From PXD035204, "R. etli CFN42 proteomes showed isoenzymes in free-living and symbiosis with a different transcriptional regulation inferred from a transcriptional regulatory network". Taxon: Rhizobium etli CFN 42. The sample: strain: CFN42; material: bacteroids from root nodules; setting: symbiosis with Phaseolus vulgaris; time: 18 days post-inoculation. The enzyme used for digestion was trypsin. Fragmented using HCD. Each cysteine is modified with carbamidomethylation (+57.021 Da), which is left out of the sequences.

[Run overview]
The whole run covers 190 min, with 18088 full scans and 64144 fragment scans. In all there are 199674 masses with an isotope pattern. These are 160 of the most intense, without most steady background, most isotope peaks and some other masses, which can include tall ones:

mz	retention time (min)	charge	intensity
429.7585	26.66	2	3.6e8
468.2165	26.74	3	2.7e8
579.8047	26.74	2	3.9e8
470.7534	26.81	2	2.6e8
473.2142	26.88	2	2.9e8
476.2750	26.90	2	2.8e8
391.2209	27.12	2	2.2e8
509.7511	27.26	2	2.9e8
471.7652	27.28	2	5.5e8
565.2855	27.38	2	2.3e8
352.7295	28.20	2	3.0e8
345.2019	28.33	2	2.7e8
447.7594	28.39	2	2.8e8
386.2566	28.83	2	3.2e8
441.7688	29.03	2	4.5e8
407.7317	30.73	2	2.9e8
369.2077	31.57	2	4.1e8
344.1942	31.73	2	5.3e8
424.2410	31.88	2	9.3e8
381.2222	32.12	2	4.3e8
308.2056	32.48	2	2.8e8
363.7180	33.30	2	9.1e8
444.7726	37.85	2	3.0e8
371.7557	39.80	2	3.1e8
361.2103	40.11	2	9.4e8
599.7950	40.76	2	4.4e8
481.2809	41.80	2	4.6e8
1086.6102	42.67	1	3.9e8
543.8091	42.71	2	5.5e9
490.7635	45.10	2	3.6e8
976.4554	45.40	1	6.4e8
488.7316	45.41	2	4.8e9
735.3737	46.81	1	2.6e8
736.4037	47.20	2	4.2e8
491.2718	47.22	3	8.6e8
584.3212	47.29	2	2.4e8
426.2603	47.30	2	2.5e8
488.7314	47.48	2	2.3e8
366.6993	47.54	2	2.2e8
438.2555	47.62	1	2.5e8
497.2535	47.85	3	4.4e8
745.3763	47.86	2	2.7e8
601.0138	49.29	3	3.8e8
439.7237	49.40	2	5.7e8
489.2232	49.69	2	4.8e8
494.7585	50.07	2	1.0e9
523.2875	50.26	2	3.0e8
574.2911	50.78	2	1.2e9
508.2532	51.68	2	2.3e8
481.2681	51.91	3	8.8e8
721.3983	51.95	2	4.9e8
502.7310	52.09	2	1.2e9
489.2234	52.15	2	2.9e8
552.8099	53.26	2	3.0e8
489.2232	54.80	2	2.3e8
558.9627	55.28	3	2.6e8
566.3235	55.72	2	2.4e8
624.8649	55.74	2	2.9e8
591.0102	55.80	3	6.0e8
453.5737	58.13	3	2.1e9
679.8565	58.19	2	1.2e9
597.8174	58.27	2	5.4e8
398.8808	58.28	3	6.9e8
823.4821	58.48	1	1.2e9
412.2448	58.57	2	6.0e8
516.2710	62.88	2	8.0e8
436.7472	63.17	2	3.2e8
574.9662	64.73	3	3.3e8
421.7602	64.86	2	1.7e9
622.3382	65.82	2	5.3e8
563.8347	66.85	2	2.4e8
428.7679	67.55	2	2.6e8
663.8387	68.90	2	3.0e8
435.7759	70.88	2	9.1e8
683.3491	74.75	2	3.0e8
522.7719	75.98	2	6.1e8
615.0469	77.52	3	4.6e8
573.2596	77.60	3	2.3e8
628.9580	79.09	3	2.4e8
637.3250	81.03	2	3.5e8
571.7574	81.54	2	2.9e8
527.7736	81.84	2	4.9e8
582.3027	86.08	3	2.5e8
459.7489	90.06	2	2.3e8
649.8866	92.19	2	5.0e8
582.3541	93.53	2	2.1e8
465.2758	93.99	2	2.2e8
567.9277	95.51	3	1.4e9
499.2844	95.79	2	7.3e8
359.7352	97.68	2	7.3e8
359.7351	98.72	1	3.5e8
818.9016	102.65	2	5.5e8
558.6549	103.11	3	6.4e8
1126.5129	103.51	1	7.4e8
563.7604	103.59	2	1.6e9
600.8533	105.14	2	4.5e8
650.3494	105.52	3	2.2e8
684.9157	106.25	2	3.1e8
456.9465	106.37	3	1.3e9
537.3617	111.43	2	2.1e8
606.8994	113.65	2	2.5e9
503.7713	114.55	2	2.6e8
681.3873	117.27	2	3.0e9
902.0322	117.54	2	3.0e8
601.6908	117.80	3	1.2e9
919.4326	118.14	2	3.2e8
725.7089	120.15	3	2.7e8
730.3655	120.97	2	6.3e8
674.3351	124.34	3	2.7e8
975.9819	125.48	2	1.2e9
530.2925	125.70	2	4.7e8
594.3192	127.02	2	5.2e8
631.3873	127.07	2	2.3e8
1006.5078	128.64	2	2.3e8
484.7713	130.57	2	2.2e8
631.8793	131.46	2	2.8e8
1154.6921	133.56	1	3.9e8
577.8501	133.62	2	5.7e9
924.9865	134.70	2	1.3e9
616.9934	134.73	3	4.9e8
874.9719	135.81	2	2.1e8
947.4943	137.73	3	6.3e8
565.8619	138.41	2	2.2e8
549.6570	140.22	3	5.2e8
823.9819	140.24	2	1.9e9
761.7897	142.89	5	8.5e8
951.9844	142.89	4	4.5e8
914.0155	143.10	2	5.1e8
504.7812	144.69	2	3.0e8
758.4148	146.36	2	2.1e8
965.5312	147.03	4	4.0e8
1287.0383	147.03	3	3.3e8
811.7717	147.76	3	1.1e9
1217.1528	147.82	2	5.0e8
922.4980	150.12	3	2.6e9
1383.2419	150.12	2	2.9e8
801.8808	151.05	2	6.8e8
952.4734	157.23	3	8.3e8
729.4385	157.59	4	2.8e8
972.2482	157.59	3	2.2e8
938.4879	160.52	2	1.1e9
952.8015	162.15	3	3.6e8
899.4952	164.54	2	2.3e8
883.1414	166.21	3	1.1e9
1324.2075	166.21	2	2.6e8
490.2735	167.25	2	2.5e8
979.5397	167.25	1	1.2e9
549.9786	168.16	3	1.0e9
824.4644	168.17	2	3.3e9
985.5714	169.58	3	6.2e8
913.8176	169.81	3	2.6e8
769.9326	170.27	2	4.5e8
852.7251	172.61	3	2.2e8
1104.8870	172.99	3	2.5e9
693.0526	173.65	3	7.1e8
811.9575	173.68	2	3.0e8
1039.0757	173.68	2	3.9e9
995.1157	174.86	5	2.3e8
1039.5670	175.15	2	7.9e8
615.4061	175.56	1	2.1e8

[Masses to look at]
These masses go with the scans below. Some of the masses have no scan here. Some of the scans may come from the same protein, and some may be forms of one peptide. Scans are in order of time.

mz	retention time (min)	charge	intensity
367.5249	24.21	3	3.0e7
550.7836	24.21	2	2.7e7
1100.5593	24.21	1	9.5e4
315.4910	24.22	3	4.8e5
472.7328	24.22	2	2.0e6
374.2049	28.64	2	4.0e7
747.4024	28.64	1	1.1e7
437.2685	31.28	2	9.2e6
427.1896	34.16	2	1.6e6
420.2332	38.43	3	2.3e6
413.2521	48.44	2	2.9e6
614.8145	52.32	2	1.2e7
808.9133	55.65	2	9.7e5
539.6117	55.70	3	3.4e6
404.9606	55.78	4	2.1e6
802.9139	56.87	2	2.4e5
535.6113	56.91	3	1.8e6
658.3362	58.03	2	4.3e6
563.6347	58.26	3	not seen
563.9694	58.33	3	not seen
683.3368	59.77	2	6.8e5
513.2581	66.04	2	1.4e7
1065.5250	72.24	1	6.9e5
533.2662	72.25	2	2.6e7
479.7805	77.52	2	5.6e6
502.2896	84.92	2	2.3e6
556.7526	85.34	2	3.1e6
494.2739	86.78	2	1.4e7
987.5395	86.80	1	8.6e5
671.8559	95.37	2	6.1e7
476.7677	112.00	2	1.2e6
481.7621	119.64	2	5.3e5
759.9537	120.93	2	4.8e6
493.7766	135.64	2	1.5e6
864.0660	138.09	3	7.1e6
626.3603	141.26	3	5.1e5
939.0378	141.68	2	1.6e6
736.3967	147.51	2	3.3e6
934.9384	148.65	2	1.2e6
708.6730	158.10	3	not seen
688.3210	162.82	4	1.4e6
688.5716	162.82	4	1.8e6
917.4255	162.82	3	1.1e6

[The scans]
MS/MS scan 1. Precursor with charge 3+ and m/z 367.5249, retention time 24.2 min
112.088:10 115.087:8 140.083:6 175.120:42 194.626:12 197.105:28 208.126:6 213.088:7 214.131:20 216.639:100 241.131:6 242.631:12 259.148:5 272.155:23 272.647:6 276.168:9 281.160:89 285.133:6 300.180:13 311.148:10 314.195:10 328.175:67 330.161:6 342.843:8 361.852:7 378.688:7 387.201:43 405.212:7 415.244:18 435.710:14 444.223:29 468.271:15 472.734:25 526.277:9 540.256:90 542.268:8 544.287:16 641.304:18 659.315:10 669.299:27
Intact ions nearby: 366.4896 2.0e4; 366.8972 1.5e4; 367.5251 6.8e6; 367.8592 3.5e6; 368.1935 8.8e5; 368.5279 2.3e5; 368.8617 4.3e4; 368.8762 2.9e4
Likeliest peptide: GRNPDETRR
Certainty: confident
Protein: C-terminal processing peptidase protein (ctpA, Q2K2W5)
Explained peaks:
- immonium R-NH3, 112.088
- y1, 175.120
- b2-NH3, 197.105
- y3-NH3 2+, 208.126
- int PD, 213.088
- b2, 214.131
- y3 2+, 216.639
- y4-H2O 2+, 272.155
- y4-NH3 2+, 272.647
- y4 2+, 281.160
- a3, 300.180
- b3-NH3, 311.148
- y2-NH3, 314.195
- b3, 328.175
- y5-NH3 2+, 330.161
- precursor-NH3 3+, 361.852
- y6-NH3 2+, 378.688
- y6 2+, 387.201
- y3-NH3, 415.244
- y7-NH3 2+, 435.710
- y7 2+, 444.223
- b5, 540.256
- y4-NH3, 544.287
- a6, 641.304
- y5-NH3, 659.315
- b6, 669.299

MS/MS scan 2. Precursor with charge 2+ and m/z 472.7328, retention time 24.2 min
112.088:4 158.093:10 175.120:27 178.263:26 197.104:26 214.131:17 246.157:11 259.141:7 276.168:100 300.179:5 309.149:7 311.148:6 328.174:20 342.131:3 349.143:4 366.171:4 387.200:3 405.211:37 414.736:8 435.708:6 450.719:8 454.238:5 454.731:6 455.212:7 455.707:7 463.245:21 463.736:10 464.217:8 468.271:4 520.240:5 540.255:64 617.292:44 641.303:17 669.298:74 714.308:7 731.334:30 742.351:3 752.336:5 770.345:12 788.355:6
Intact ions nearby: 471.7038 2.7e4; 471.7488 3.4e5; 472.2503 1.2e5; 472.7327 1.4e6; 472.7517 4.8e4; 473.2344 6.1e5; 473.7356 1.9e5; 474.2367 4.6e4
Relative to scan 1, the neutral mass is about 156.10 Da lighter. Shared peaks include scan 1's b2, b3, b5, b6 and y1. Moved by the same mass, divided by the ion's charge: that scan's y6 2+ to 309.149 (y5 2+ here), y7 2+ to 366.171 (y6 2+ here).
Likeliest peptide: GRNPDETR
Certainty: confident
Protein: C-terminal processing peptidase protein (ctpA, Q2K2W5)
Explained peaks:
- immonium R-NH3, 112.088
- y1-NH3, 158.093
- y1, 175.120
- b2-NH3, 197.104
- b2, 214.131
- y2-NH3, 259.141
- y2, 276.168
- a3, 300.179
- y5 2+, 309.149
- b3-NH3, 311.148
- b3, 328.174
- int PDE, 342.131
- y6 2+, 366.171
- y3-H2O, 387.200
- y3, 405.211
- y7-NH3 2+, 435.708
- precursor-NH3 2+, 464.217
- y4, 520.240
- b5, 540.255
- y5, 617.292
- a6, 641.303
- b6, 669.298
- y6-NH3, 714.308
- y6, 731.334
- a7, 742.351
- b7-H2O, 752.336
- b7, 770.345

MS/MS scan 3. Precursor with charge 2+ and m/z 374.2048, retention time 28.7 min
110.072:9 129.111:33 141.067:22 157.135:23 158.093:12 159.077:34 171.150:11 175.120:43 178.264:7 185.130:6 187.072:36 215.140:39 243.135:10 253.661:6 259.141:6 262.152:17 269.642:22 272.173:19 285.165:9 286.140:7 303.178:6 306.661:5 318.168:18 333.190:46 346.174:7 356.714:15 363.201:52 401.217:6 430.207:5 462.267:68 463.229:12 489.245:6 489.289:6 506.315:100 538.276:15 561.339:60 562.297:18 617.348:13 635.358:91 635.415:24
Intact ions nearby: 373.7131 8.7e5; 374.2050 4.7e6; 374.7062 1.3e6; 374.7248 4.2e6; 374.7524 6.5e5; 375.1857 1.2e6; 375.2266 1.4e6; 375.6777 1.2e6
Likeliest peptide: GEVVSTR
Certainty: probable
Protein: C-terminal processing peptidase protein (ctpA, Q2K2W5)
Explained peaks:
- y1-NH3, 158.093
- a2, 159.077
- y1, 175.120
- b2, 187.072
- y2-NH3, 259.141
- b3, 286.140
- y3-NH3, 346.174
- y3, 363.201
- y4, 462.267
- y5, 561.339

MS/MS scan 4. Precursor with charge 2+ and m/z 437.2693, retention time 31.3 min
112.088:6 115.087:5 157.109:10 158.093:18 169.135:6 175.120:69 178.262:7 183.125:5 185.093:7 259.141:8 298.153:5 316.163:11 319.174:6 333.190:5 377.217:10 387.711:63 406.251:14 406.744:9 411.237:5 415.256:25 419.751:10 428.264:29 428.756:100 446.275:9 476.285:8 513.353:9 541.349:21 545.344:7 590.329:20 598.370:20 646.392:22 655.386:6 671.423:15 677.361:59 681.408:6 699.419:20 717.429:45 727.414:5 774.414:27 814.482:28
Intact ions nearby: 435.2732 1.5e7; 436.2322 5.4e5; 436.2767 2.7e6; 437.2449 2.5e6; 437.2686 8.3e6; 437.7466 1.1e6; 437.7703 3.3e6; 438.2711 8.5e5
Likeliest peptide: RATVLGTR
Certainty: confident
Protein: C-terminal processing peptidase protein (ctpA, Q2K2W5)
Explained peaks:
- immonium R-NH3, 112.088
- y1-H2O, 157.109
- y1-NH3, 158.093
- y1, 175.120
- y2-NH3, 259.141
- y3-NH3, 316.163
- y3, 333.190
- b4-NH3, 411.237
- b4, 428.264
- precursor-NH3 2+, 428.756
- y4, 446.275
- a5, 513.353
- b5, 541.349
- y5, 545.344
- b6, 598.370
- y6, 646.392
- a7, 671.423
- b7-H2O, 681.408
- b7, 699.419
- y7, 717.429

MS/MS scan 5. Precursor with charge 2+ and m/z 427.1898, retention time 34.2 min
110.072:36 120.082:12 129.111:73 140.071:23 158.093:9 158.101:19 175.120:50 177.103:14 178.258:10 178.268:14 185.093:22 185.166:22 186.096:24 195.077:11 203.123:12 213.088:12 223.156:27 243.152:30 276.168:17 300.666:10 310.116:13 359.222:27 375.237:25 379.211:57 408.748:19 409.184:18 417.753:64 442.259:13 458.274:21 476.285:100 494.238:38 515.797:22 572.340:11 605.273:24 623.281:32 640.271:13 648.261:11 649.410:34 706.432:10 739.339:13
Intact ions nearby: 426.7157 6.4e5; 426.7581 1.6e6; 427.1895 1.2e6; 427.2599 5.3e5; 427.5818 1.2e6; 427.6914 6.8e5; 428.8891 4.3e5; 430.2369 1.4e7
Likeliest peptide: ETEDGFR
Certainty: confident
Protein: ATP-dependent DNA helicase RecG (recG, Q2K8F9)
Explained peaks:
- immonium F, 120.082
- y1-NH3, 158.093
- y1, 175.120
- b2-H2O, 213.088
- y3, 379.211
- y4, 494.238
- y5-H2O, 605.273
- y5, 623.281

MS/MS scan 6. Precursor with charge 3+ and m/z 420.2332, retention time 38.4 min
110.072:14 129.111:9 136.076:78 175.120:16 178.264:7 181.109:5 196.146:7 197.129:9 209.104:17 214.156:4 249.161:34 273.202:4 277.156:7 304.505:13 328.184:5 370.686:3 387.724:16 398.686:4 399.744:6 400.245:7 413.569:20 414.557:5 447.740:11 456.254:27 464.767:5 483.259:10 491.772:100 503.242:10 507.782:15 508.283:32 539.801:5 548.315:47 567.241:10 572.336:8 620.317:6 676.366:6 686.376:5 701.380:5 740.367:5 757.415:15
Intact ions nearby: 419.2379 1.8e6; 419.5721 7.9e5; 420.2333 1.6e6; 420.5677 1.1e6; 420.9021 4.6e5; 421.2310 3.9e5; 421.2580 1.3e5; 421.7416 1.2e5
Likeliest peptide: YLAHAQRPFR
Certainty: confident
Protein: Probable transcriptional regulator protein, LuxR family (RHE_CH04001, Q2K341)
Explained peaks:
- immonium H, 110.072
- immonium Y, 136.076
- y1, 175.120
- int AH-CO, 181.109
- int AH, 209.104
- a2, 249.161
- b2, 277.156
- y7 3+, 304.505
- y8 3+, 328.184
- y6 2+, 387.724
- precursor-NH3 3+, 414.557
- y7-NH3 2+, 447.740
- y7 2+, 456.254
- y8-NH3 2+, 483.259
- y8 2+, 491.772
- y9-NH3 2+, 539.801
- y9 2+, 548.315
- y5-NH3, 686.376
- y6-NH3, 757.415

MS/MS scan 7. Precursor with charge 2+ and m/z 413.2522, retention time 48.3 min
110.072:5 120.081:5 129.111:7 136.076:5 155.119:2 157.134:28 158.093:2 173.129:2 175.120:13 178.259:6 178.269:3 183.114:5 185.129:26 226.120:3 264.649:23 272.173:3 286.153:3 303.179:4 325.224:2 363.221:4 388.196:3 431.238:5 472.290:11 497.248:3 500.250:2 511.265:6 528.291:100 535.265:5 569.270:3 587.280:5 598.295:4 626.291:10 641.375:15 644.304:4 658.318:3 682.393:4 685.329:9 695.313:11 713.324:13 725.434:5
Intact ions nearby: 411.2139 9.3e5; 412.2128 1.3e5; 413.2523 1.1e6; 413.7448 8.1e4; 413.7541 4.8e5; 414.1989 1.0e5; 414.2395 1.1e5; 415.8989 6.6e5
Likeliest peptide: ALIPQQR
Certainty: confident
Protein: Hypothetical conserved protein (RHE_PA00015, Q2K2A8)
Explained peaks:
- a2, 157.134
- y1-NH3, 158.093
- y1, 175.120
- b2, 185.129
- int PQ, 226.120
- y4 2+, 264.649
- y2-NH3, 286.153
- y2, 303.179
- y3, 431.238
- y4-NH3, 511.265
- y4, 528.291
- y5, 641.375

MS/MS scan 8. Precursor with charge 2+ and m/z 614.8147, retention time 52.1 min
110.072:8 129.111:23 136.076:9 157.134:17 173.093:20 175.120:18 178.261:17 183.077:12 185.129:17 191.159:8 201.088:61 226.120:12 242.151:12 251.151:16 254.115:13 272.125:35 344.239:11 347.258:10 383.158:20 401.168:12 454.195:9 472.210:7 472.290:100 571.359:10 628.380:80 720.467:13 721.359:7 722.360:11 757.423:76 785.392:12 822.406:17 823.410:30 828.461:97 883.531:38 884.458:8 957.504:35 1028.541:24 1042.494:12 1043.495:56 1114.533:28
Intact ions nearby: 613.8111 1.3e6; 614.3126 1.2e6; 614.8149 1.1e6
Likeliest peptide: EAAEAEGVPVTR
Certainty: confident
Protein: Hypothetical conserved protein (RHE_CH03545, Q2K4D5)
Explained peaks:
- a2, 173.093
- y1, 175.120
- b2-H2O, 183.077
- b2, 201.088
- b3-H2O, 254.115
- b3, 272.125
- b4-H2O, 383.158
- b4, 401.168
- b5-H2O, 454.195
- b5, 472.210
- y4, 472.290
- y5, 571.359
- y6, 628.380
- y7, 757.423
- y8, 828.461
- y9, 957.504
- y10, 1028.541

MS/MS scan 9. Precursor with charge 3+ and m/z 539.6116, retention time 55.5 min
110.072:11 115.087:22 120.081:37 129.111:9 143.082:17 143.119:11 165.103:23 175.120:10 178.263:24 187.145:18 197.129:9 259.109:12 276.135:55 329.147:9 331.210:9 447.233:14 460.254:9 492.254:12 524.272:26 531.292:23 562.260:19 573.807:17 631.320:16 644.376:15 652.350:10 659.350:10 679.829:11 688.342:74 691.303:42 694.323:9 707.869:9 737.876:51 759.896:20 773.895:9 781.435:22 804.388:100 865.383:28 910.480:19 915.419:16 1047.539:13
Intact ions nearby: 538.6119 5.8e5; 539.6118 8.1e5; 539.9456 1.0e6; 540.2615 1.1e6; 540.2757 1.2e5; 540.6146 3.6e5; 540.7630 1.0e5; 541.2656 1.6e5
Likeliest peptide: AAVNDVHEHLAEVGR
Certainty: confident
Protein: Hypothetical conserved protein (RHE_PA00015, Q2K2A8)
Explained peaks:
- immonium H, 110.072
- a2, 115.087
- b2, 143.082
- y1, 175.120
- int VND, 329.147
- y3, 331.210
- y8-NH3 2+, 447.233
- y4, 460.254
- y13 3+, 492.254
- y9 2+, 524.272
- y5, 531.292
- y10 2+, 573.807
- y11 2+, 631.320
- y6, 644.376
- y12-NH3 2+, 679.829
- y12 2+, 688.342
- y13 2+, 737.876
- y7, 781.435
- y8, 910.480
- y9, 1047.539

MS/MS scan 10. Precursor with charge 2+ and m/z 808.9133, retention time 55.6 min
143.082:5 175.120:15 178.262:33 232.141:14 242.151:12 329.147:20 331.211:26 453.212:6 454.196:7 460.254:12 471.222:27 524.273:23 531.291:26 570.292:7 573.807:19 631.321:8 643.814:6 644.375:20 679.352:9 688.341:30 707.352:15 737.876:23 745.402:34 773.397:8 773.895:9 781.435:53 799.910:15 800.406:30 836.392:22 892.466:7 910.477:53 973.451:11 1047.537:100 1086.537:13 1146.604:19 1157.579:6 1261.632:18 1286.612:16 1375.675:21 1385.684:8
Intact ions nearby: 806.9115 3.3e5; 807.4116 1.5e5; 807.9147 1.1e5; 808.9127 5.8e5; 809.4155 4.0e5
The same neutral mass as scan 9, in a different charge state and at about the same time. The peaks in common include that scan's y7, y8, y9, y9 2+, y10 2+, y11 2+, y12 2+ and y13 2+.
Likeliest peptide: AAVNDVHEHLAEVGR
Certainty: confident
Protein: Hypothetical conserved protein (RHE_PA00015, Q2K2A8)
Explained peaks:
- b2, 143.082
- y1, 175.120
- y2, 232.141
- b3, 242.151
- int VND, 329.147
- y3, 331.211
- b5-H2O, 453.212
- b5-NH3, 454.196
- y4, 460.254
- b5, 471.222
- y9 2+, 524.273
- y5, 531.291
- b6, 570.292
- y10 2+, 573.807
- y11 2+, 631.321
- b12 2+, 643.814
- y6, 644.375
- a7, 679.352
- y12 2+, 688.341
- b7, 707.352
- y13 2+, 737.876
- y14 2+, 773.397
- y14 2+ 13C, 773.895
- y7, 781.435
- precursor-H2O 2+, 799.910
- precursor-NH3 2+, 800.406
- b8, 836.392
- y8-H2O, 892.466
- y8, 910.477
- b9, 973.451
- y9, 1047.537
- b10, 1086.537
- y10, 1146.604
- b11, 1157.579
- y11, 1261.632
- b12, 1286.612
- y12, 1375.675
- b13, 1385.684

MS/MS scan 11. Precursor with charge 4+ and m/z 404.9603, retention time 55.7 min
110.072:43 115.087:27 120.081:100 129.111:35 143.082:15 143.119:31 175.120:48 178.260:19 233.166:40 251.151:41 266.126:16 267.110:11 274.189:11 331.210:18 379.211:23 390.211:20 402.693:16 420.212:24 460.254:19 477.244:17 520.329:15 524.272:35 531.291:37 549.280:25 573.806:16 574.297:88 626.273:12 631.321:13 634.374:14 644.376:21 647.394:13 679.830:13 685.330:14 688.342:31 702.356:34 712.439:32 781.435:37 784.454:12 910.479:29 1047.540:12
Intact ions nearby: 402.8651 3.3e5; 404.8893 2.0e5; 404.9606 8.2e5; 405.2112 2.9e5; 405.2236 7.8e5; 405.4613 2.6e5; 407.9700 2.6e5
The same neutral mass as scan 10, in a different charge state and at about the same time. The peaks in common include that scan's y6, y7, y8, y9, y9 2+, y10 2+, y11 2+ and y12 2+.
Likeliest peptide: AAVNDVHEHLAEVGR
Certainty: confident
Protein: Hypothetical conserved protein (RHE_PA00015, Q2K2A8)
Explained peaks:
- immonium H, 110.072
- a2, 115.087
- b2, 143.082
- y1, 175.120
- y3, 331.210
- y4, 460.254
- y9 2+, 524.272
- y5, 531.291
- y10 2+, 573.806
- y11 2+, 631.321
- y6, 644.376
- y12-NH3 2+, 679.830
- y12 2+, 688.342
- y7, 781.435
- y8, 910.479
- y9, 1047.540

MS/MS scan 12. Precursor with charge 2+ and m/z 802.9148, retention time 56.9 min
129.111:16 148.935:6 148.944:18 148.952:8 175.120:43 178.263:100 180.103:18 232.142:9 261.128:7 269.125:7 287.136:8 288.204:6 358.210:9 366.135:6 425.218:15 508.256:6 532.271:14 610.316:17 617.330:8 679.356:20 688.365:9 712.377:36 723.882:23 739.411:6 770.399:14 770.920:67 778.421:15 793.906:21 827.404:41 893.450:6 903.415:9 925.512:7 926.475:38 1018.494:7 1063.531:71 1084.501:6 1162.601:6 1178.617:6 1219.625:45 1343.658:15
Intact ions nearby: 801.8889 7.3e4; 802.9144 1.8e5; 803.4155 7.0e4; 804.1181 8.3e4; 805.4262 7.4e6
Likeliest peptide: SAAGVGVHVDGTELHR
Certainty: confident
Protein: Hypothetical conserved protein (RHE_PA00015, Q2K2A8)
Explained peaks:
- y1, 175.120
- b4-H2O, 269.125
- b4, 287.136
- b6-H2O, 425.218
- y9 2+, 532.271
- y11 2+, 610.316
- b8, 679.356
- y13 2+, 688.365
- y6, 712.377
- y14 2+, 723.882
- b9, 778.421
- precursor-H2O 2+, 793.906
- y7, 827.404
- b10, 893.450
- y8, 926.475
- y9, 1063.531
- y10, 1162.601
- y11, 1219.625

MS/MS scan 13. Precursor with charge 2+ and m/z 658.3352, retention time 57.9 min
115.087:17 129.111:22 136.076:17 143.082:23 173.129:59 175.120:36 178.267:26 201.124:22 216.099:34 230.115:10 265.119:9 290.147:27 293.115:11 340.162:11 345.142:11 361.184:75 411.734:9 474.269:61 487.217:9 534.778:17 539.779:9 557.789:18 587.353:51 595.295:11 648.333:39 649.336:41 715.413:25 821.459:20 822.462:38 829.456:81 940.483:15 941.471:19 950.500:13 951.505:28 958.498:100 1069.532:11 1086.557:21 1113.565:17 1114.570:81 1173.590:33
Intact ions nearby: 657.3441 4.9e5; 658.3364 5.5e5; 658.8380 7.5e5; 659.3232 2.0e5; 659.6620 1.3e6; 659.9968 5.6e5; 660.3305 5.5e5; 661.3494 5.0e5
Likeliest peptide: AASQENQLLADR
Certainty: confident
Protein: Hypothetical conserved protein (RHE_CH00727, Q2KC94)
Explained peaks:
- a2, 115.087
- b2, 143.082
- y1, 175.120
- int SQ, 216.099
- b3, 230.115
- y2, 290.147
- b4-H2O, 340.162
- int SQE, 345.142
- y3, 361.184
- y4, 474.269
- b5, 487.217
- y9-H2O 2+, 534.778
- y5, 587.353
- precursor-H2O 2+, 649.336
- y6, 715.413
- y7, 829.456
- y8-H2O, 940.483
- y8-NH3, 941.471
- y8, 958.498
- y9-NH3, 1069.532
- y9, 1086.557
- y10, 1173.590

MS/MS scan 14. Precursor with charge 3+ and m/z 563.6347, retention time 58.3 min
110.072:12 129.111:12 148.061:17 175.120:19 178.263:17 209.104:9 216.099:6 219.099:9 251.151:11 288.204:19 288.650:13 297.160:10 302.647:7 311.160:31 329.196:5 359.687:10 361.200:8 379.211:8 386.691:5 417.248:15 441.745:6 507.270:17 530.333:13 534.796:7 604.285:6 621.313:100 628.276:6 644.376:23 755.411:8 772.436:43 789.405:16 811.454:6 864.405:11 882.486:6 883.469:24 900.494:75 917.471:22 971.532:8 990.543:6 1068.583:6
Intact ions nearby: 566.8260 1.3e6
Likeliest peptide: HLQQNPAQQNIELR
Certainty: confident
Protein: Probable transcriptional regulator protein, LuxR family (RHE_CH04001, Q2K341)
Explained peaks:
- immonium H, 110.072
- y1, 175.120
- b2, 251.151
- y2, 288.204
- int PAQ, 297.160
- b5-NH3 2+, 302.647
- b5 2+, 311.160
- b6 2+, 359.687
- b3-H2O, 361.200
- b3, 379.211
- b7-NH3 2+, 386.691
- y3, 417.248
- y7-H2O 2+, 441.745
- b4, 507.270
- y4, 530.333
- y9 2+, 534.796
- b5-NH3, 604.285
- b5, 621.313
- y5, 644.376
- y6-NH3, 755.411
- y6, 772.436
- b7, 789.405
- y7-H2O, 882.486
- y7-NH3, 883.469
- y7, 900.494
- b8, 917.471
- y8, 971.532
- y9, 1068.583

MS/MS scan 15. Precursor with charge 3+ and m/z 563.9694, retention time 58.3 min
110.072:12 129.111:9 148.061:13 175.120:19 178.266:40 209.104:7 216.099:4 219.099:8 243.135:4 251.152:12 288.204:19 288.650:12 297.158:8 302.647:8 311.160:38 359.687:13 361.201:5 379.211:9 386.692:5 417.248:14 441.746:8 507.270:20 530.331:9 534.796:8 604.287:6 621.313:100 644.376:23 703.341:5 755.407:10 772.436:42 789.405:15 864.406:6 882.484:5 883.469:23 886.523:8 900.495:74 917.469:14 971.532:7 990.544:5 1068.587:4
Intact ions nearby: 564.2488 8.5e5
Likeliest peptide: HLQQNPAQQNIELR with an M+1 precursor
Certainty: confident
Protein: Probable transcriptional regulator protein, LuxR family (RHE_CH04001, Q2K341)
Explained peaks:
- immonium H, 110.072
- y1, 175.120
- int IE, 243.135
- b2, 251.152
- y2, 288.204
- int PAQ, 297.158
- b5-NH3 2+, 302.647
- b5 2+, 311.160
- b6 2+, 359.687
- b3-H2O, 361.201
- b3, 379.211
- b7-NH3 2+, 386.692
- y3, 417.248
- y7-H2O 2+, 441.746
- b4, 507.270
- y4, 530.331
- y9 2+, 534.796
- b5-NH3, 604.287
- b5, 621.313
- y5, 644.376
- y6-NH3, 755.407
- y6, 772.436
- b7, 789.405
- y7-H2O, 882.484
- y7-NH3, 883.469
- y7, 900.495
- b8, 917.469
- y8, 971.532
- y9, 1068.587

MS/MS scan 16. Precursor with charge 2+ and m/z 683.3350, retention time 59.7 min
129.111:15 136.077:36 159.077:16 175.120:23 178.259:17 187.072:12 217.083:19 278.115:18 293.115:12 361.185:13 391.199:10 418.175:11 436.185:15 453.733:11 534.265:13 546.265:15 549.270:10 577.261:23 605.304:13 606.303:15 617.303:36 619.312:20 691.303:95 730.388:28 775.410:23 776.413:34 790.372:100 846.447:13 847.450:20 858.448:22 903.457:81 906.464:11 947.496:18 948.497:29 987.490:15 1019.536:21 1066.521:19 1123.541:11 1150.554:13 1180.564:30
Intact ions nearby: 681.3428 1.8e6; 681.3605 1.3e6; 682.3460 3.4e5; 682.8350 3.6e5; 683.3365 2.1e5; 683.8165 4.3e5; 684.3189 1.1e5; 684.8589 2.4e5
Likeliest peptide: GGMTATAGLASANSR with an M+1 precursor
Certainty: probable
Protein: Alcohol dehydrogenase protein (RHE_PD00107, Q8KIL9)
Explained peaks:
- y1, 175.120
- b5, 418.175
- y5, 534.265
- y6, 605.304
- y6 13C, 606.303
- y13-NH3 2+, 617.303
- y8, 775.410
- y8 13C, 776.413
- y9, 846.447
- y9 13C, 847.450
- y10, 947.496
- y10 13C, 948.497

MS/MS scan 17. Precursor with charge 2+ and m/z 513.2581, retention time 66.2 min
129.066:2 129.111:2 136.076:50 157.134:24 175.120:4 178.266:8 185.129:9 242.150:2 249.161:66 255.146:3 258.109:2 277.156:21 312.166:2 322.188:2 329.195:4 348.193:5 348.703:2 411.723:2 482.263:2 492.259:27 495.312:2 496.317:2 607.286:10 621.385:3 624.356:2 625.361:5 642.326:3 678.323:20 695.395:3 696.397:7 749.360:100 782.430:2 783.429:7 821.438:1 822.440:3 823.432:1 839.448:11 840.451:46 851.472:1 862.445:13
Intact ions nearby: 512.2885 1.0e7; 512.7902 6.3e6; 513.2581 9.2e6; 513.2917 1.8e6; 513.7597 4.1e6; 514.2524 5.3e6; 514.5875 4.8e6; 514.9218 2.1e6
Likeliest peptide: YLAADYGPR
Certainty: confident
Protein: Enoyl-[acyl-carrier-protein] reductase [NADH] (fabI1, Q2KE02)
Explained peaks:
- immonium Y, 136.076
- int LA-CO, 157.134
- y1, 175.120
- int LA, 185.129
- a2, 249.161
- y2-NH3, 255.146
- int AAD, 258.109
- b2, 277.156
- y3-NH3, 312.166
- y3, 329.195
- b3, 348.193
- y4, 492.259
- y5, 607.286
- y6, 678.323
- y7, 749.360
- y8, 862.445

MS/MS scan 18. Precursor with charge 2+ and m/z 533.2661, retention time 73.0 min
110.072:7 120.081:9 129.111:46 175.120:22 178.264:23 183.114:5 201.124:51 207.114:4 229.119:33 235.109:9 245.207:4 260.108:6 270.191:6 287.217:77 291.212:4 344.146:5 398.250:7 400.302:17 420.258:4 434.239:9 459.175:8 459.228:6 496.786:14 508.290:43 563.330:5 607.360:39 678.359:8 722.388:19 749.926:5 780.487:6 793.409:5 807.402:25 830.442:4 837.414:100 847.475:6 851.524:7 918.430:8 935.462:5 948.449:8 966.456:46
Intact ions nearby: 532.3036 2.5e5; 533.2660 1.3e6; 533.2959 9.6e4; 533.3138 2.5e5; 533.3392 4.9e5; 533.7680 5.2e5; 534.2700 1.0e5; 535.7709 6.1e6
Likeliest peptide: VEDDVGYLR
Certainty: confident
Protein: C-terminal processing peptidase protein (ctpA, Q2K2W5)
Explained peaks:
- y1, 175.120
- a2, 201.124
- b2, 229.119
- b3, 344.146
- y3-NH3, 434.239
- b4, 459.175
- y4, 508.290
- y5, 607.360
- y6, 722.388
- y7, 837.414
- y8-H2O, 948.449
- y8, 966.456

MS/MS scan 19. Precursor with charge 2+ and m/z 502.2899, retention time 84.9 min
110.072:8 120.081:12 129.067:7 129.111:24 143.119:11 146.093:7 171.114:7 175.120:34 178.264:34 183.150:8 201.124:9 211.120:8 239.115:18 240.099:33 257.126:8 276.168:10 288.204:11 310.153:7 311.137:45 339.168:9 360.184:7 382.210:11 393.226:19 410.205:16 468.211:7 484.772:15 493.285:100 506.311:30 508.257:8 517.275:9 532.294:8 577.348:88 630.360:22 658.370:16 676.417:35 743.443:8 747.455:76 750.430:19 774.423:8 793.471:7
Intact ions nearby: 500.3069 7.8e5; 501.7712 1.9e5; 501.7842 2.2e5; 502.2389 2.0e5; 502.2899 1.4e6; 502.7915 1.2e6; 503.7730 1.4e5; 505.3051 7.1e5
Likeliest peptide: QQAVALAFR
Certainty: confident
Protein: Probable transcriptional regulator protein, LuxR family (RHE_CH04001, Q2K341)
Explained peaks:
- immonium F, 120.081
- int AV-CO, 143.119
- int AV, 171.114
- y1, 175.120
- b2-H2O, 239.115
- b2-NH3, 240.099
- b2, 257.126
- b3-H2O, 310.153
- b3-NH3, 311.137
- y3, 393.226
- b4-NH3, 410.205
- precursor-H2O 2+, 493.285
- y4, 506.311
- y5, 577.348
- y6, 676.417
- y7, 747.455

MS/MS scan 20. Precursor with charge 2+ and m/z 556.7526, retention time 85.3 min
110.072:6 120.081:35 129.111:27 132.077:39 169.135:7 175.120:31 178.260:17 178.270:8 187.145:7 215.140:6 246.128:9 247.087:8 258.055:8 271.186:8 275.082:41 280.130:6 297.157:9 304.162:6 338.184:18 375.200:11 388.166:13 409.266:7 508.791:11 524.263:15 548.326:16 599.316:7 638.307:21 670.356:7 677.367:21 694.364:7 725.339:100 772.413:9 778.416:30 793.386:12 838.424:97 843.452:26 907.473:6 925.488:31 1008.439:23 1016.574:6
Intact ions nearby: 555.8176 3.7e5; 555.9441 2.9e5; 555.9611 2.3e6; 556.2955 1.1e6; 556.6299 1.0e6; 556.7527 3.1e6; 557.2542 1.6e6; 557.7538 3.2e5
Likeliest peptide: NCLSNWYR
Certainty: confident
Protein: Hypothetical conserved protein (RHE_CH03545, Q2K4D5)
Explained peaks:
- y1, 175.120
- a2, 247.087
- b2-NH3, 258.055
- b2, 275.082
- y2, 338.184
- b3, 388.166
- y3, 524.263
- y4, 638.307
- y5, 725.339
- y6, 838.424

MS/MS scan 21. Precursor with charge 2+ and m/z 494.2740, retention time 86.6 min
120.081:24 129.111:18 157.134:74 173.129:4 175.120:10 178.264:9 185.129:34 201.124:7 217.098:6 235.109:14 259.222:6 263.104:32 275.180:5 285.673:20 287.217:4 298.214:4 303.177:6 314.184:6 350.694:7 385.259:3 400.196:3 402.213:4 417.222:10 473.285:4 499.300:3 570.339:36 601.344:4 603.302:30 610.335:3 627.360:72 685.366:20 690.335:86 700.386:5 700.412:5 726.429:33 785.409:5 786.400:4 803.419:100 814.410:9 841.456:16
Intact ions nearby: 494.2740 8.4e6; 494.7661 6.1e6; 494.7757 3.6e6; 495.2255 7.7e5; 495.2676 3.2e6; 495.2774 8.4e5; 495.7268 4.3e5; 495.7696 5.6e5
Likeliest peptide: AILSWNQR
Certainty: confident
Protein: Enoyl-[acyl-carrier-protein] reductase [NADH] (fabI1, Q2KE02)
Explained peaks:
- a2, 157.134
- int LS-CO, 173.129
- y1, 175.120
- b2, 185.129
- int LS, 201.124
- b3, 298.214
- y2, 303.177
- y3-NH3, 400.196
- y6 2+, 402.213
- y3, 417.222
- y4, 603.302
- b6, 685.366
- y5, 690.335
- y6-H2O, 785.409
- y6-NH3, 786.400
- y6, 803.419
Likely co-fragmented peptide: FDVGPGQLR, charge 2, m/z 494.77; its peaks: b2 263.104, y4 473.285, y5 570.339, y6 627.360, y7 726.429, b8 814.410, y8 841.456

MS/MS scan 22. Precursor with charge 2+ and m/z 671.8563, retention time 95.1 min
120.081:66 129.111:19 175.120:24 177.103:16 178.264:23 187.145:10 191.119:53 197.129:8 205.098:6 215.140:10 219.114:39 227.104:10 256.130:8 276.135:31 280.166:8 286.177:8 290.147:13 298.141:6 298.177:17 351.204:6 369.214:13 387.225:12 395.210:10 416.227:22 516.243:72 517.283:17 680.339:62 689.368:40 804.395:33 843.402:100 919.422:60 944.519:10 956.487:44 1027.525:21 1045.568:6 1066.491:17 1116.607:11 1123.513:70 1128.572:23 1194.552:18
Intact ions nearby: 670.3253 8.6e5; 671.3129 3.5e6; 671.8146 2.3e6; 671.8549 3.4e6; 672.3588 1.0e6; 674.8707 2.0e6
Likeliest peptide: LTTALYYTPSGR
Certainty: confident
Protein: C-terminal processing peptidase protein (ctpA, Q2K2W5)
Explained peaks:
- y1, 175.120
- a2, 187.145
- b2-H2O, 197.129
- b2, 215.140
- int TAL, 286.177
- b3-H2O, 298.177
- b4-H2O, 369.214
- b4, 387.225
- y4, 416.227
- y6, 680.339
- y7, 843.402
- y8, 956.487
- y9, 1027.525
- y10, 1128.572

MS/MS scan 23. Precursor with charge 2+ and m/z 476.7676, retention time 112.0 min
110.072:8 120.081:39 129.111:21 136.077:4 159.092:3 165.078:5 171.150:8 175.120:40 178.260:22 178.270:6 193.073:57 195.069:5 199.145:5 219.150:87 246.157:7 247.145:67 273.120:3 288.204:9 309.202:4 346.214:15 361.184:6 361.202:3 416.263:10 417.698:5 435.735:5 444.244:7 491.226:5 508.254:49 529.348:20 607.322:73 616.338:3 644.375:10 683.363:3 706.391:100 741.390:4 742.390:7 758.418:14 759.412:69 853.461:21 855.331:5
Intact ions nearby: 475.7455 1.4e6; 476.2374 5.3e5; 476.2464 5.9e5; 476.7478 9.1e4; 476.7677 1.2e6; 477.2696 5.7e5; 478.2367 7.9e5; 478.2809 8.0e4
Likeliest peptide: VFVVFADR
Certainty: confident
Protein: Hypothetical conserved protein (RHE_CH00727, Q2KC94)
Explained peaks:
- immonium F, 120.081
- int VV-CO, 171.150
- y1, 175.120
- int VV, 199.145
- a2, 219.150
- b2, 247.145
- y2-NH3, 273.120
- b3, 346.214
- y3, 361.184
- y4-NH3, 491.226
- y4, 508.254
- y5, 607.322
- y6, 706.391
- y7, 853.461

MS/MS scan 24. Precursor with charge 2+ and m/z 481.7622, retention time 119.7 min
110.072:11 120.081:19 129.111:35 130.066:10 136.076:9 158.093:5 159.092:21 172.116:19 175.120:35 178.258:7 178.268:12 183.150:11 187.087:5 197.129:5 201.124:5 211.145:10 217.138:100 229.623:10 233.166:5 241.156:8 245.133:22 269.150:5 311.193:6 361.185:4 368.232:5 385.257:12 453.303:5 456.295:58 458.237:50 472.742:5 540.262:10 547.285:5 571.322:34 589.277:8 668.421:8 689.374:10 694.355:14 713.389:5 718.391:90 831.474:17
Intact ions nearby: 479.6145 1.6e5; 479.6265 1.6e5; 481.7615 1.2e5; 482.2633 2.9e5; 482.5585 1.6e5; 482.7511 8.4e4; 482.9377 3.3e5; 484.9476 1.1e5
Likeliest peptide: MLFDAPLR
Certainty: confident
Protein: GMP synthase-glutamine amidotransferase protein (guaA2, Q2K3D1)
Explained peaks:
- immonium F, 120.081
- y1-NH3, 158.093
- y1, 175.120
- int PL-CO, 183.150
- int PL, 211.145
- a2, 217.138
- b2, 245.133
- y3-NH3, 368.232
- y3, 385.257
- y4, 456.295
- y5, 571.322
- y6, 718.391
- y7, 831.474

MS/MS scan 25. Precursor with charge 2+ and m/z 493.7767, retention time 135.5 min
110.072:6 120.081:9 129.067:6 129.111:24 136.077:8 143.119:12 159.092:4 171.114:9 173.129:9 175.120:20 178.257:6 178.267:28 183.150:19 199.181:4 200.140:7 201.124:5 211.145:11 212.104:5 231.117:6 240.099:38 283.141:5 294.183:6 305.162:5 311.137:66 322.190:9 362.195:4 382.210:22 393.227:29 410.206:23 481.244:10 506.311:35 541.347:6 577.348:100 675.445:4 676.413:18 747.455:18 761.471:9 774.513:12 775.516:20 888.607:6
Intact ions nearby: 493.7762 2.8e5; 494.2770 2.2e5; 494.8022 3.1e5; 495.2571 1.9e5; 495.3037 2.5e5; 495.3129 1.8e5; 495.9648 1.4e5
Relative to scan 19, this peptide measures about 17.03 Da lighter. The peaks in common include that scan's y1, y3, y4, y5, y6 and y7. Moved by the same mass: that scan's b2 to 240.099.
Likeliest peptide: (-17.03)-QQAVALAFR
Certainty: confident
Protein: Probable transcriptional regulator protein, LuxR family (RHE_CH04001, Q2K341)
Explained peaks:
- immonium F, 120.081
- int AV-CO, 143.119
- int AV, 171.114
- y1, 175.120
- a2, 212.104
- b2, 240.099
- a3, 283.141
- y2-NH3, 305.162
- b3, 311.137
- y2, 322.190
- a4, 382.210
- y3, 393.227
- b4, 410.206
- b5, 481.244
- y4, 506.311
- y5, 577.348
- y6, 676.413
- y7, 747.455

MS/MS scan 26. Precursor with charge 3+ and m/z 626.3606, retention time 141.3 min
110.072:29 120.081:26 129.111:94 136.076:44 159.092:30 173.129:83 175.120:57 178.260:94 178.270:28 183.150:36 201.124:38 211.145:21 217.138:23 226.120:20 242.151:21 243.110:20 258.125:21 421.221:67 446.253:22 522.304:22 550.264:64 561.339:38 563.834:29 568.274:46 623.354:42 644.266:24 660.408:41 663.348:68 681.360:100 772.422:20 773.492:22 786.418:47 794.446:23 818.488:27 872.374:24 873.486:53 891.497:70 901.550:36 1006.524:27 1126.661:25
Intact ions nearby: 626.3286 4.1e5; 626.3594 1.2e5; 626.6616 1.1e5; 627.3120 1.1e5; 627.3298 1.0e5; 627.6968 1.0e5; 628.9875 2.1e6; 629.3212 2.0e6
Likeliest peptide: NQPGIGLAPQGAIVTITAR
Certainty: probable
Protein: ATP-dependent DNA helicase RecG (recG, Q2K8F9)
Explained peaks:
- y1, 175.120
- int GLA, 242.151
- b2, 243.110
- b6-NH3, 550.264
- y5, 561.339
- y11 2+, 563.834
- y6, 660.408
- b7-NH3, 663.348
- y7, 773.492
- y9, 901.550
- y11, 1126.661

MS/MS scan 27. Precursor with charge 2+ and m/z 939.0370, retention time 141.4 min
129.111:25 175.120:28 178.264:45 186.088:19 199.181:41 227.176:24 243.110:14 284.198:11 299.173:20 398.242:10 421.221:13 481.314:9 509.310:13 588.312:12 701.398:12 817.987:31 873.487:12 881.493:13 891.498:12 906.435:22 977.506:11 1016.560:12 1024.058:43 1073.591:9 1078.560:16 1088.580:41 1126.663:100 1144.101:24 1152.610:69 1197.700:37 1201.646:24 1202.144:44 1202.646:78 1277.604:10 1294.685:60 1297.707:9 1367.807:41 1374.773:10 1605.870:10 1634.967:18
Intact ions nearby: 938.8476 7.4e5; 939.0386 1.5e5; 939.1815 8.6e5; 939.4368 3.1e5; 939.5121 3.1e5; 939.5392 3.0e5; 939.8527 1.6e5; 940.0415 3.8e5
The same neutral mass as scan 26, at another charge and at about the same time. The peaks in common include scan 26's b2, y1 and y11.
Likeliest peptide: NQPGIGLAPQGAIVTITAR
Certainty: probable
Protein: ATP-dependent DNA helicase RecG (recG, Q2K8F9)
Explained peaks:
- y1, 175.120
- b2, 243.110
- int IGL, 284.198
- int PGIGLA, 509.310
- y17 2+, 817.987
- y11, 1126.663
- y12, 1197.700
- y14, 1367.807
- y17, 1634.967

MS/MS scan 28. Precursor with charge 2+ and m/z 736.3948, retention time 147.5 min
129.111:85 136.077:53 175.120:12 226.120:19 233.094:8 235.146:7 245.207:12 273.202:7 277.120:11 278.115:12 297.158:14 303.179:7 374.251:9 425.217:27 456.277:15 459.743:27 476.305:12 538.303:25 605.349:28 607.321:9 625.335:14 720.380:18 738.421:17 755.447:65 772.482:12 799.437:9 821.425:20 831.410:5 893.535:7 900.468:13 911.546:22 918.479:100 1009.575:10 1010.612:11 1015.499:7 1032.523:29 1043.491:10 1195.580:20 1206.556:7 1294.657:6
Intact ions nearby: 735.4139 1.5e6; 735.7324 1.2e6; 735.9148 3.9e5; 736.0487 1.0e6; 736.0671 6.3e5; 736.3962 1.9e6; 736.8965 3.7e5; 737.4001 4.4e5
Likeliest peptide: FEVSPLPLVGEER
Certainty: possible
Protein: Alcohol dehydrogenase protein (RHE_PD00107, Q8KIL9), if the peptide is right
Explained peaks:
- y1, 175.120
- b2, 277.120
- y7, 799.437
- y9, 1009.575

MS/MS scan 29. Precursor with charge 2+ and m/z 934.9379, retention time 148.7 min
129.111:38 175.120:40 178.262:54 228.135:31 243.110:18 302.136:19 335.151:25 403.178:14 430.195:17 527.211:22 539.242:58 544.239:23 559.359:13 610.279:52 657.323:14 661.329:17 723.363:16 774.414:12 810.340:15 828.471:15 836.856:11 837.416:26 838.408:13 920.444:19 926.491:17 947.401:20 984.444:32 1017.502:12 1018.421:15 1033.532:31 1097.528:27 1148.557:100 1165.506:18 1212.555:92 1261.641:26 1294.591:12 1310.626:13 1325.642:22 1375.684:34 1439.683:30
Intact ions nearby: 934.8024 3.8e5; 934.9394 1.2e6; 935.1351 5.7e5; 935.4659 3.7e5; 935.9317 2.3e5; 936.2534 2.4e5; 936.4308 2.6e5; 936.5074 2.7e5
Likeliest peptide: SDVQNIDLM(+15.99)NLAGFCR
Certainty: confident
Protein: Hypothetical conserved protein (RHE_CH03545, Q2K4D5)
Explained peaks:
- y1, 175.120
- int VQ, 228.135
- int QN, 243.110
- b3, 302.136
- y2, 335.151
- b4, 430.195
- b5-NH3, 527.211
- y4, 539.242
- b5, 544.239
- y5, 610.279
- b6, 657.323
- y6, 723.363
- y8-CH4SO, 920.444
- y8, 984.444
- y9-CH4SO, 1033.532
- y9, 1097.528
- y10-CH4SO, 1148.557
- y10, 1212.555
- y11-CH4SO, 1261.641
- y11, 1325.642
- y12-CH4SO, 1375.684
- y12, 1439.683

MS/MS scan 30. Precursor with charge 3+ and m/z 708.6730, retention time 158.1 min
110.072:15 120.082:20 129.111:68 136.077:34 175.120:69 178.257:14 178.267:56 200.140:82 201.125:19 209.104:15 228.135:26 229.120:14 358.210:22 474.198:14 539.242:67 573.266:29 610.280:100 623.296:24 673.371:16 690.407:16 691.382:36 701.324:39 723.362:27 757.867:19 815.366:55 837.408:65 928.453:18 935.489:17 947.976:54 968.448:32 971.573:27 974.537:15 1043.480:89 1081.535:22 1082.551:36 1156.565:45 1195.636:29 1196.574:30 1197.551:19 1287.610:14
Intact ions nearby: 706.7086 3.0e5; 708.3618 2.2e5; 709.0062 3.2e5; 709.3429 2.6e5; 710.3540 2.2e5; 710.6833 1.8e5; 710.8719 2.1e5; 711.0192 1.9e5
Compared with scan 29, this peptide measures about 255.14 Da heavier. Recurring here: scan 29's y1, y4, y5 and y6.
Likeliest peptide: DRSDVQNIDLMNLAGFCR
Certainty: confident
Protein: Hypothetical conserved protein (RHE_CH03545, Q2K4D5)
Explained peaks:
- immonium F, 120.082
- y1, 175.120
- int VQ-CO, 200.140
- int ID-CO, 201.125
- int VQ, 228.135
- int ID, 229.120
- b4, 474.198
- y4, 539.242
- b5, 573.266
- y5, 610.280
- b6, 701.324
- y6, 723.362
- b13 2+, 757.867
- b7, 815.366
- y7, 837.408
- b8, 928.453
- y8, 968.448
- b9, 1043.480
- y9, 1081.535
- b10, 1156.565
- b11, 1287.610

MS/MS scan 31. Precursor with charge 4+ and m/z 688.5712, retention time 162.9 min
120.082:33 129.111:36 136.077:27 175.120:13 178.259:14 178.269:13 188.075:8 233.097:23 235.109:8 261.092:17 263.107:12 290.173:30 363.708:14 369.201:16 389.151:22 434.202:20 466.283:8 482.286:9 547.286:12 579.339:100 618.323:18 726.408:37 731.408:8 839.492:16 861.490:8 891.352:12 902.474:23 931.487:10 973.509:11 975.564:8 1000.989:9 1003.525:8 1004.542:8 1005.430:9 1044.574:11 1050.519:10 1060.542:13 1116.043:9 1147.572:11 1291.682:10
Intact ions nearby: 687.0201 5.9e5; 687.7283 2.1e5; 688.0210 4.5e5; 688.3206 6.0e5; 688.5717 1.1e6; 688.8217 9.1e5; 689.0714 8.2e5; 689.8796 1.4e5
Likeliest peptide: MEQMMVDAFGHGLEDGYLFPIHGR with an M+1 precursor
Certainty: probable
Protein: Probable transcriptional regulator protein, LuxR family (RHE_CH04001, Q2K341)
Explained peaks:
- immonium F, 120.082
- immonium Y, 136.077
- y1, 175.120
- a2, 233.097
- b2, 261.092
- y5 2+, 290.173
- y6 2+, 363.708
- y3, 369.201
- b3, 389.151
- y4, 482.286
- y5, 579.339
- y6, 726.408
- y7, 839.492
- y18 2+, 1000.989
- y19 2+, 1050.519
- y20 2+, 1116.043

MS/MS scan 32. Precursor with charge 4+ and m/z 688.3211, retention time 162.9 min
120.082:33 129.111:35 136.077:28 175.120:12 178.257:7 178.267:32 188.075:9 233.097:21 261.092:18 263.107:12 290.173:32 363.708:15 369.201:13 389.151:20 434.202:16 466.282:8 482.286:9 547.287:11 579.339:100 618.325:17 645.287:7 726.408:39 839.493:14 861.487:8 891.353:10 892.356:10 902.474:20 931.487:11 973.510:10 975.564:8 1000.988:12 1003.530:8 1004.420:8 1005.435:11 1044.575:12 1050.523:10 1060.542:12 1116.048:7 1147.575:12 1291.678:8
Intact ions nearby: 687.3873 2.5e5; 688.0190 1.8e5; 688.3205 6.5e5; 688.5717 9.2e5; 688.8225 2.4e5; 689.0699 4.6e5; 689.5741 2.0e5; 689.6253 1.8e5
Likeliest peptide: MEQMMVDAFGHGLEDGYLFPIHGR
Certainty: probable
Protein: Probable transcriptional regulator protein, LuxR family (RHE_CH04001, Q2K341)
Explained peaks:
- immonium F, 120.082
- immonium Y, 136.077
- y1, 175.120
- a2, 233.097
- b2, 261.092
- y5 2+, 290.173
- y6 2+, 363.708
- y3, 369.201
- b3, 389.151
- y4, 482.286
- y5, 579.339
- y6, 726.408
- y7, 839.493
- y18 2+, 1000.988
- b18-NH3 2+, 1004.420
- y19 2+, 1050.523
- y20 2+, 1116.048

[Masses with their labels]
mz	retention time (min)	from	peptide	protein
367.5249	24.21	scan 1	GRNPDETRR	ctpA
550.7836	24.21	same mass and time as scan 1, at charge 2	GRNPDETRR	ctpA
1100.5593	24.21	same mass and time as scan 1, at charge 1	GRNPDETRR	ctpA
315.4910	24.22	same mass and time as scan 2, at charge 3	GRNPDETR	ctpA
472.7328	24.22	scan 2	GRNPDETR	ctpA
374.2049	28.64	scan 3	GEVVSTR	ctpA
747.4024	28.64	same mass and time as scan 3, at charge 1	GEVVSTR	ctpA
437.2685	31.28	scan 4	RATVLGTR	ctpA
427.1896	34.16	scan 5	ETEDGFR	recG
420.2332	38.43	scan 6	YLAHAQRPFR	Probable transcriptional regulator protein, LuxR family (Q2K341)
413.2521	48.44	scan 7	ALIPQQR	Hypothetical conserved protein (Q2K2A8)
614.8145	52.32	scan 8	EAAEAEGVPVTR	Hypothetical conserved protein (Q2K4D5)
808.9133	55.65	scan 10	AAVNDVHEHLAEVGR	Hypothetical conserved protein (Q2K2A8)
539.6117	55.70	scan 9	AAVNDVHEHLAEVGR	Hypothetical conserved protein (Q2K2A8)
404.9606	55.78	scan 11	AAVNDVHEHLAEVGR	Hypothetical conserved protein (Q2K2A8)
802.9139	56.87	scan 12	SAAGVGVHVDGTELHR	Hypothetical conserved protein (Q2K2A8)
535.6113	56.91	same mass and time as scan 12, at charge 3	SAAGVGVHVDGTELHR	Hypothetical conserved protein (Q2K2A8)
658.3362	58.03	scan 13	AASQENQLLADR	Hypothetical conserved protein (Q2KC94)
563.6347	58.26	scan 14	HLQQNPAQQNIELR	Probable transcriptional regulator protein, LuxR family (Q2K341)
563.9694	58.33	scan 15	HLQQNPAQQNIELR with an M+1 precursor	Probable transcriptional regulator protein, LuxR family (Q2K341)
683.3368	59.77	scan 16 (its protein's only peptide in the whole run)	GGMTATAGLASANSR with an M+1 precursor	Alcohol dehydrogenase protein (Q8KIL9) (rests on one peptide)
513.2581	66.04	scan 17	YLAADYGPR	fabI1
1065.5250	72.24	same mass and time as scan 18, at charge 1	VEDDVGYLR	ctpA
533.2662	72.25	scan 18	VEDDVGYLR	ctpA
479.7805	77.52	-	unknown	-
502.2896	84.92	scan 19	QQAVALAFR	Probable transcriptional regulator protein, LuxR family (Q2K341)
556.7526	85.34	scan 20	NCLSNWYR	Hypothetical conserved protein (Q2K4D5)
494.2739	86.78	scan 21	AILSWNQR	fabI1
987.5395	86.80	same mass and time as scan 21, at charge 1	AILSWNQR	fabI1
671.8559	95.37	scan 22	LTTALYYTPSGR	ctpA
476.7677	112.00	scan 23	VFVVFADR	Hypothetical conserved protein (Q2KC94)
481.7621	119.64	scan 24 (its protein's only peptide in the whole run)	MLFDAPLR	guaA2 (rests on one peptide)
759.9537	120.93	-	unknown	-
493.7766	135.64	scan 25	(-17.03)-QQAVALAFR	Probable transcriptional regulator protein, LuxR family (Q2K341)
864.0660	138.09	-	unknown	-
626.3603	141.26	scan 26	NQPGIGLAPQGAIVTITAR	recG
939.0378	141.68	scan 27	NQPGIGLAPQGAIVTITAR	recG
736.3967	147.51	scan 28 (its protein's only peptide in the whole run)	FEVSPLPLVGEER (uncertain)	Alcohol dehydrogenase protein (Q8KIL9), if the peptide is right (rests on one peptide)
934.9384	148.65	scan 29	SDVQNIDLM(+15.99)NLAGFCR	Hypothetical conserved protein (Q2K4D5)
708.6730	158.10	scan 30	DRSDVQNIDLMNLAGFCR	Hypothetical conserved protein (Q2K4D5)
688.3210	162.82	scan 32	MEQMMVDAFGHGLEDGYLFPIHGR	Probable transcriptional regulator protein, LuxR family (Q2K341)
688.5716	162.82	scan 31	MEQMMVDAFGHGLEDGYLFPIHGR with an M+1 precursor	Probable transcriptional regulator protein, LuxR family (Q2K341)
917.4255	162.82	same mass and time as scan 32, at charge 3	MEQMMVDAFGHGLEDGYLFPIHGR	Probable transcriptional regulator protein, LuxR family (Q2K341)

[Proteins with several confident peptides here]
- Scans 1, 2, 3, 4, 18 and 22: 6 peptides of C-terminal processing peptidase protein (ctpA, Q2K2W5). These scans cover residues 175-183, 240-255, 293-300 and 321-332 of its 422 residues.
- Scans 5, 26 and 27: 2 peptides of ATP-dependent DNA helicase RecG (recG, Q2K8F9). These scans cover residues 57-75 and 614-620 of its 701 residues.
- Scans 6, 14, 15, 19, 25, 31 and 32: 4 peptides of Probable transcriptional regulator protein, LuxR family (RHE_CH04001, Q2K341). These scans cover residues 43-56, 86-95, 112-135 and 238-246 of its 251 residues.
- Scans 7, 9, 10, 11 and 12: 3 peptides of Hypothetical conserved protein (RHE_PA00015, Q2K2A8). These scans cover residues 65-79, 102-108 and 112-127 of its 212 residues.
- Scans 8, 20, 29 and 30: 4 peptides of Hypothetical conserved protein (RHE_CH03545, Q2K4D5). These scans cover residues 26-63 of its 101 residues.
- Scans 13 and 23: 2 peptides of Hypothetical conserved protein (RHE_CH00727, Q2KC94). These scans cover residues 34-41 and 46-57 of its 144 residues.
- Scans 17 and 21: 2 peptides of Enoyl-[acyl-carrier-protein] reductase [NADH] (fabI1, Q2KE02). These scans cover residues 172-180 and 205-212 of its 268 residues.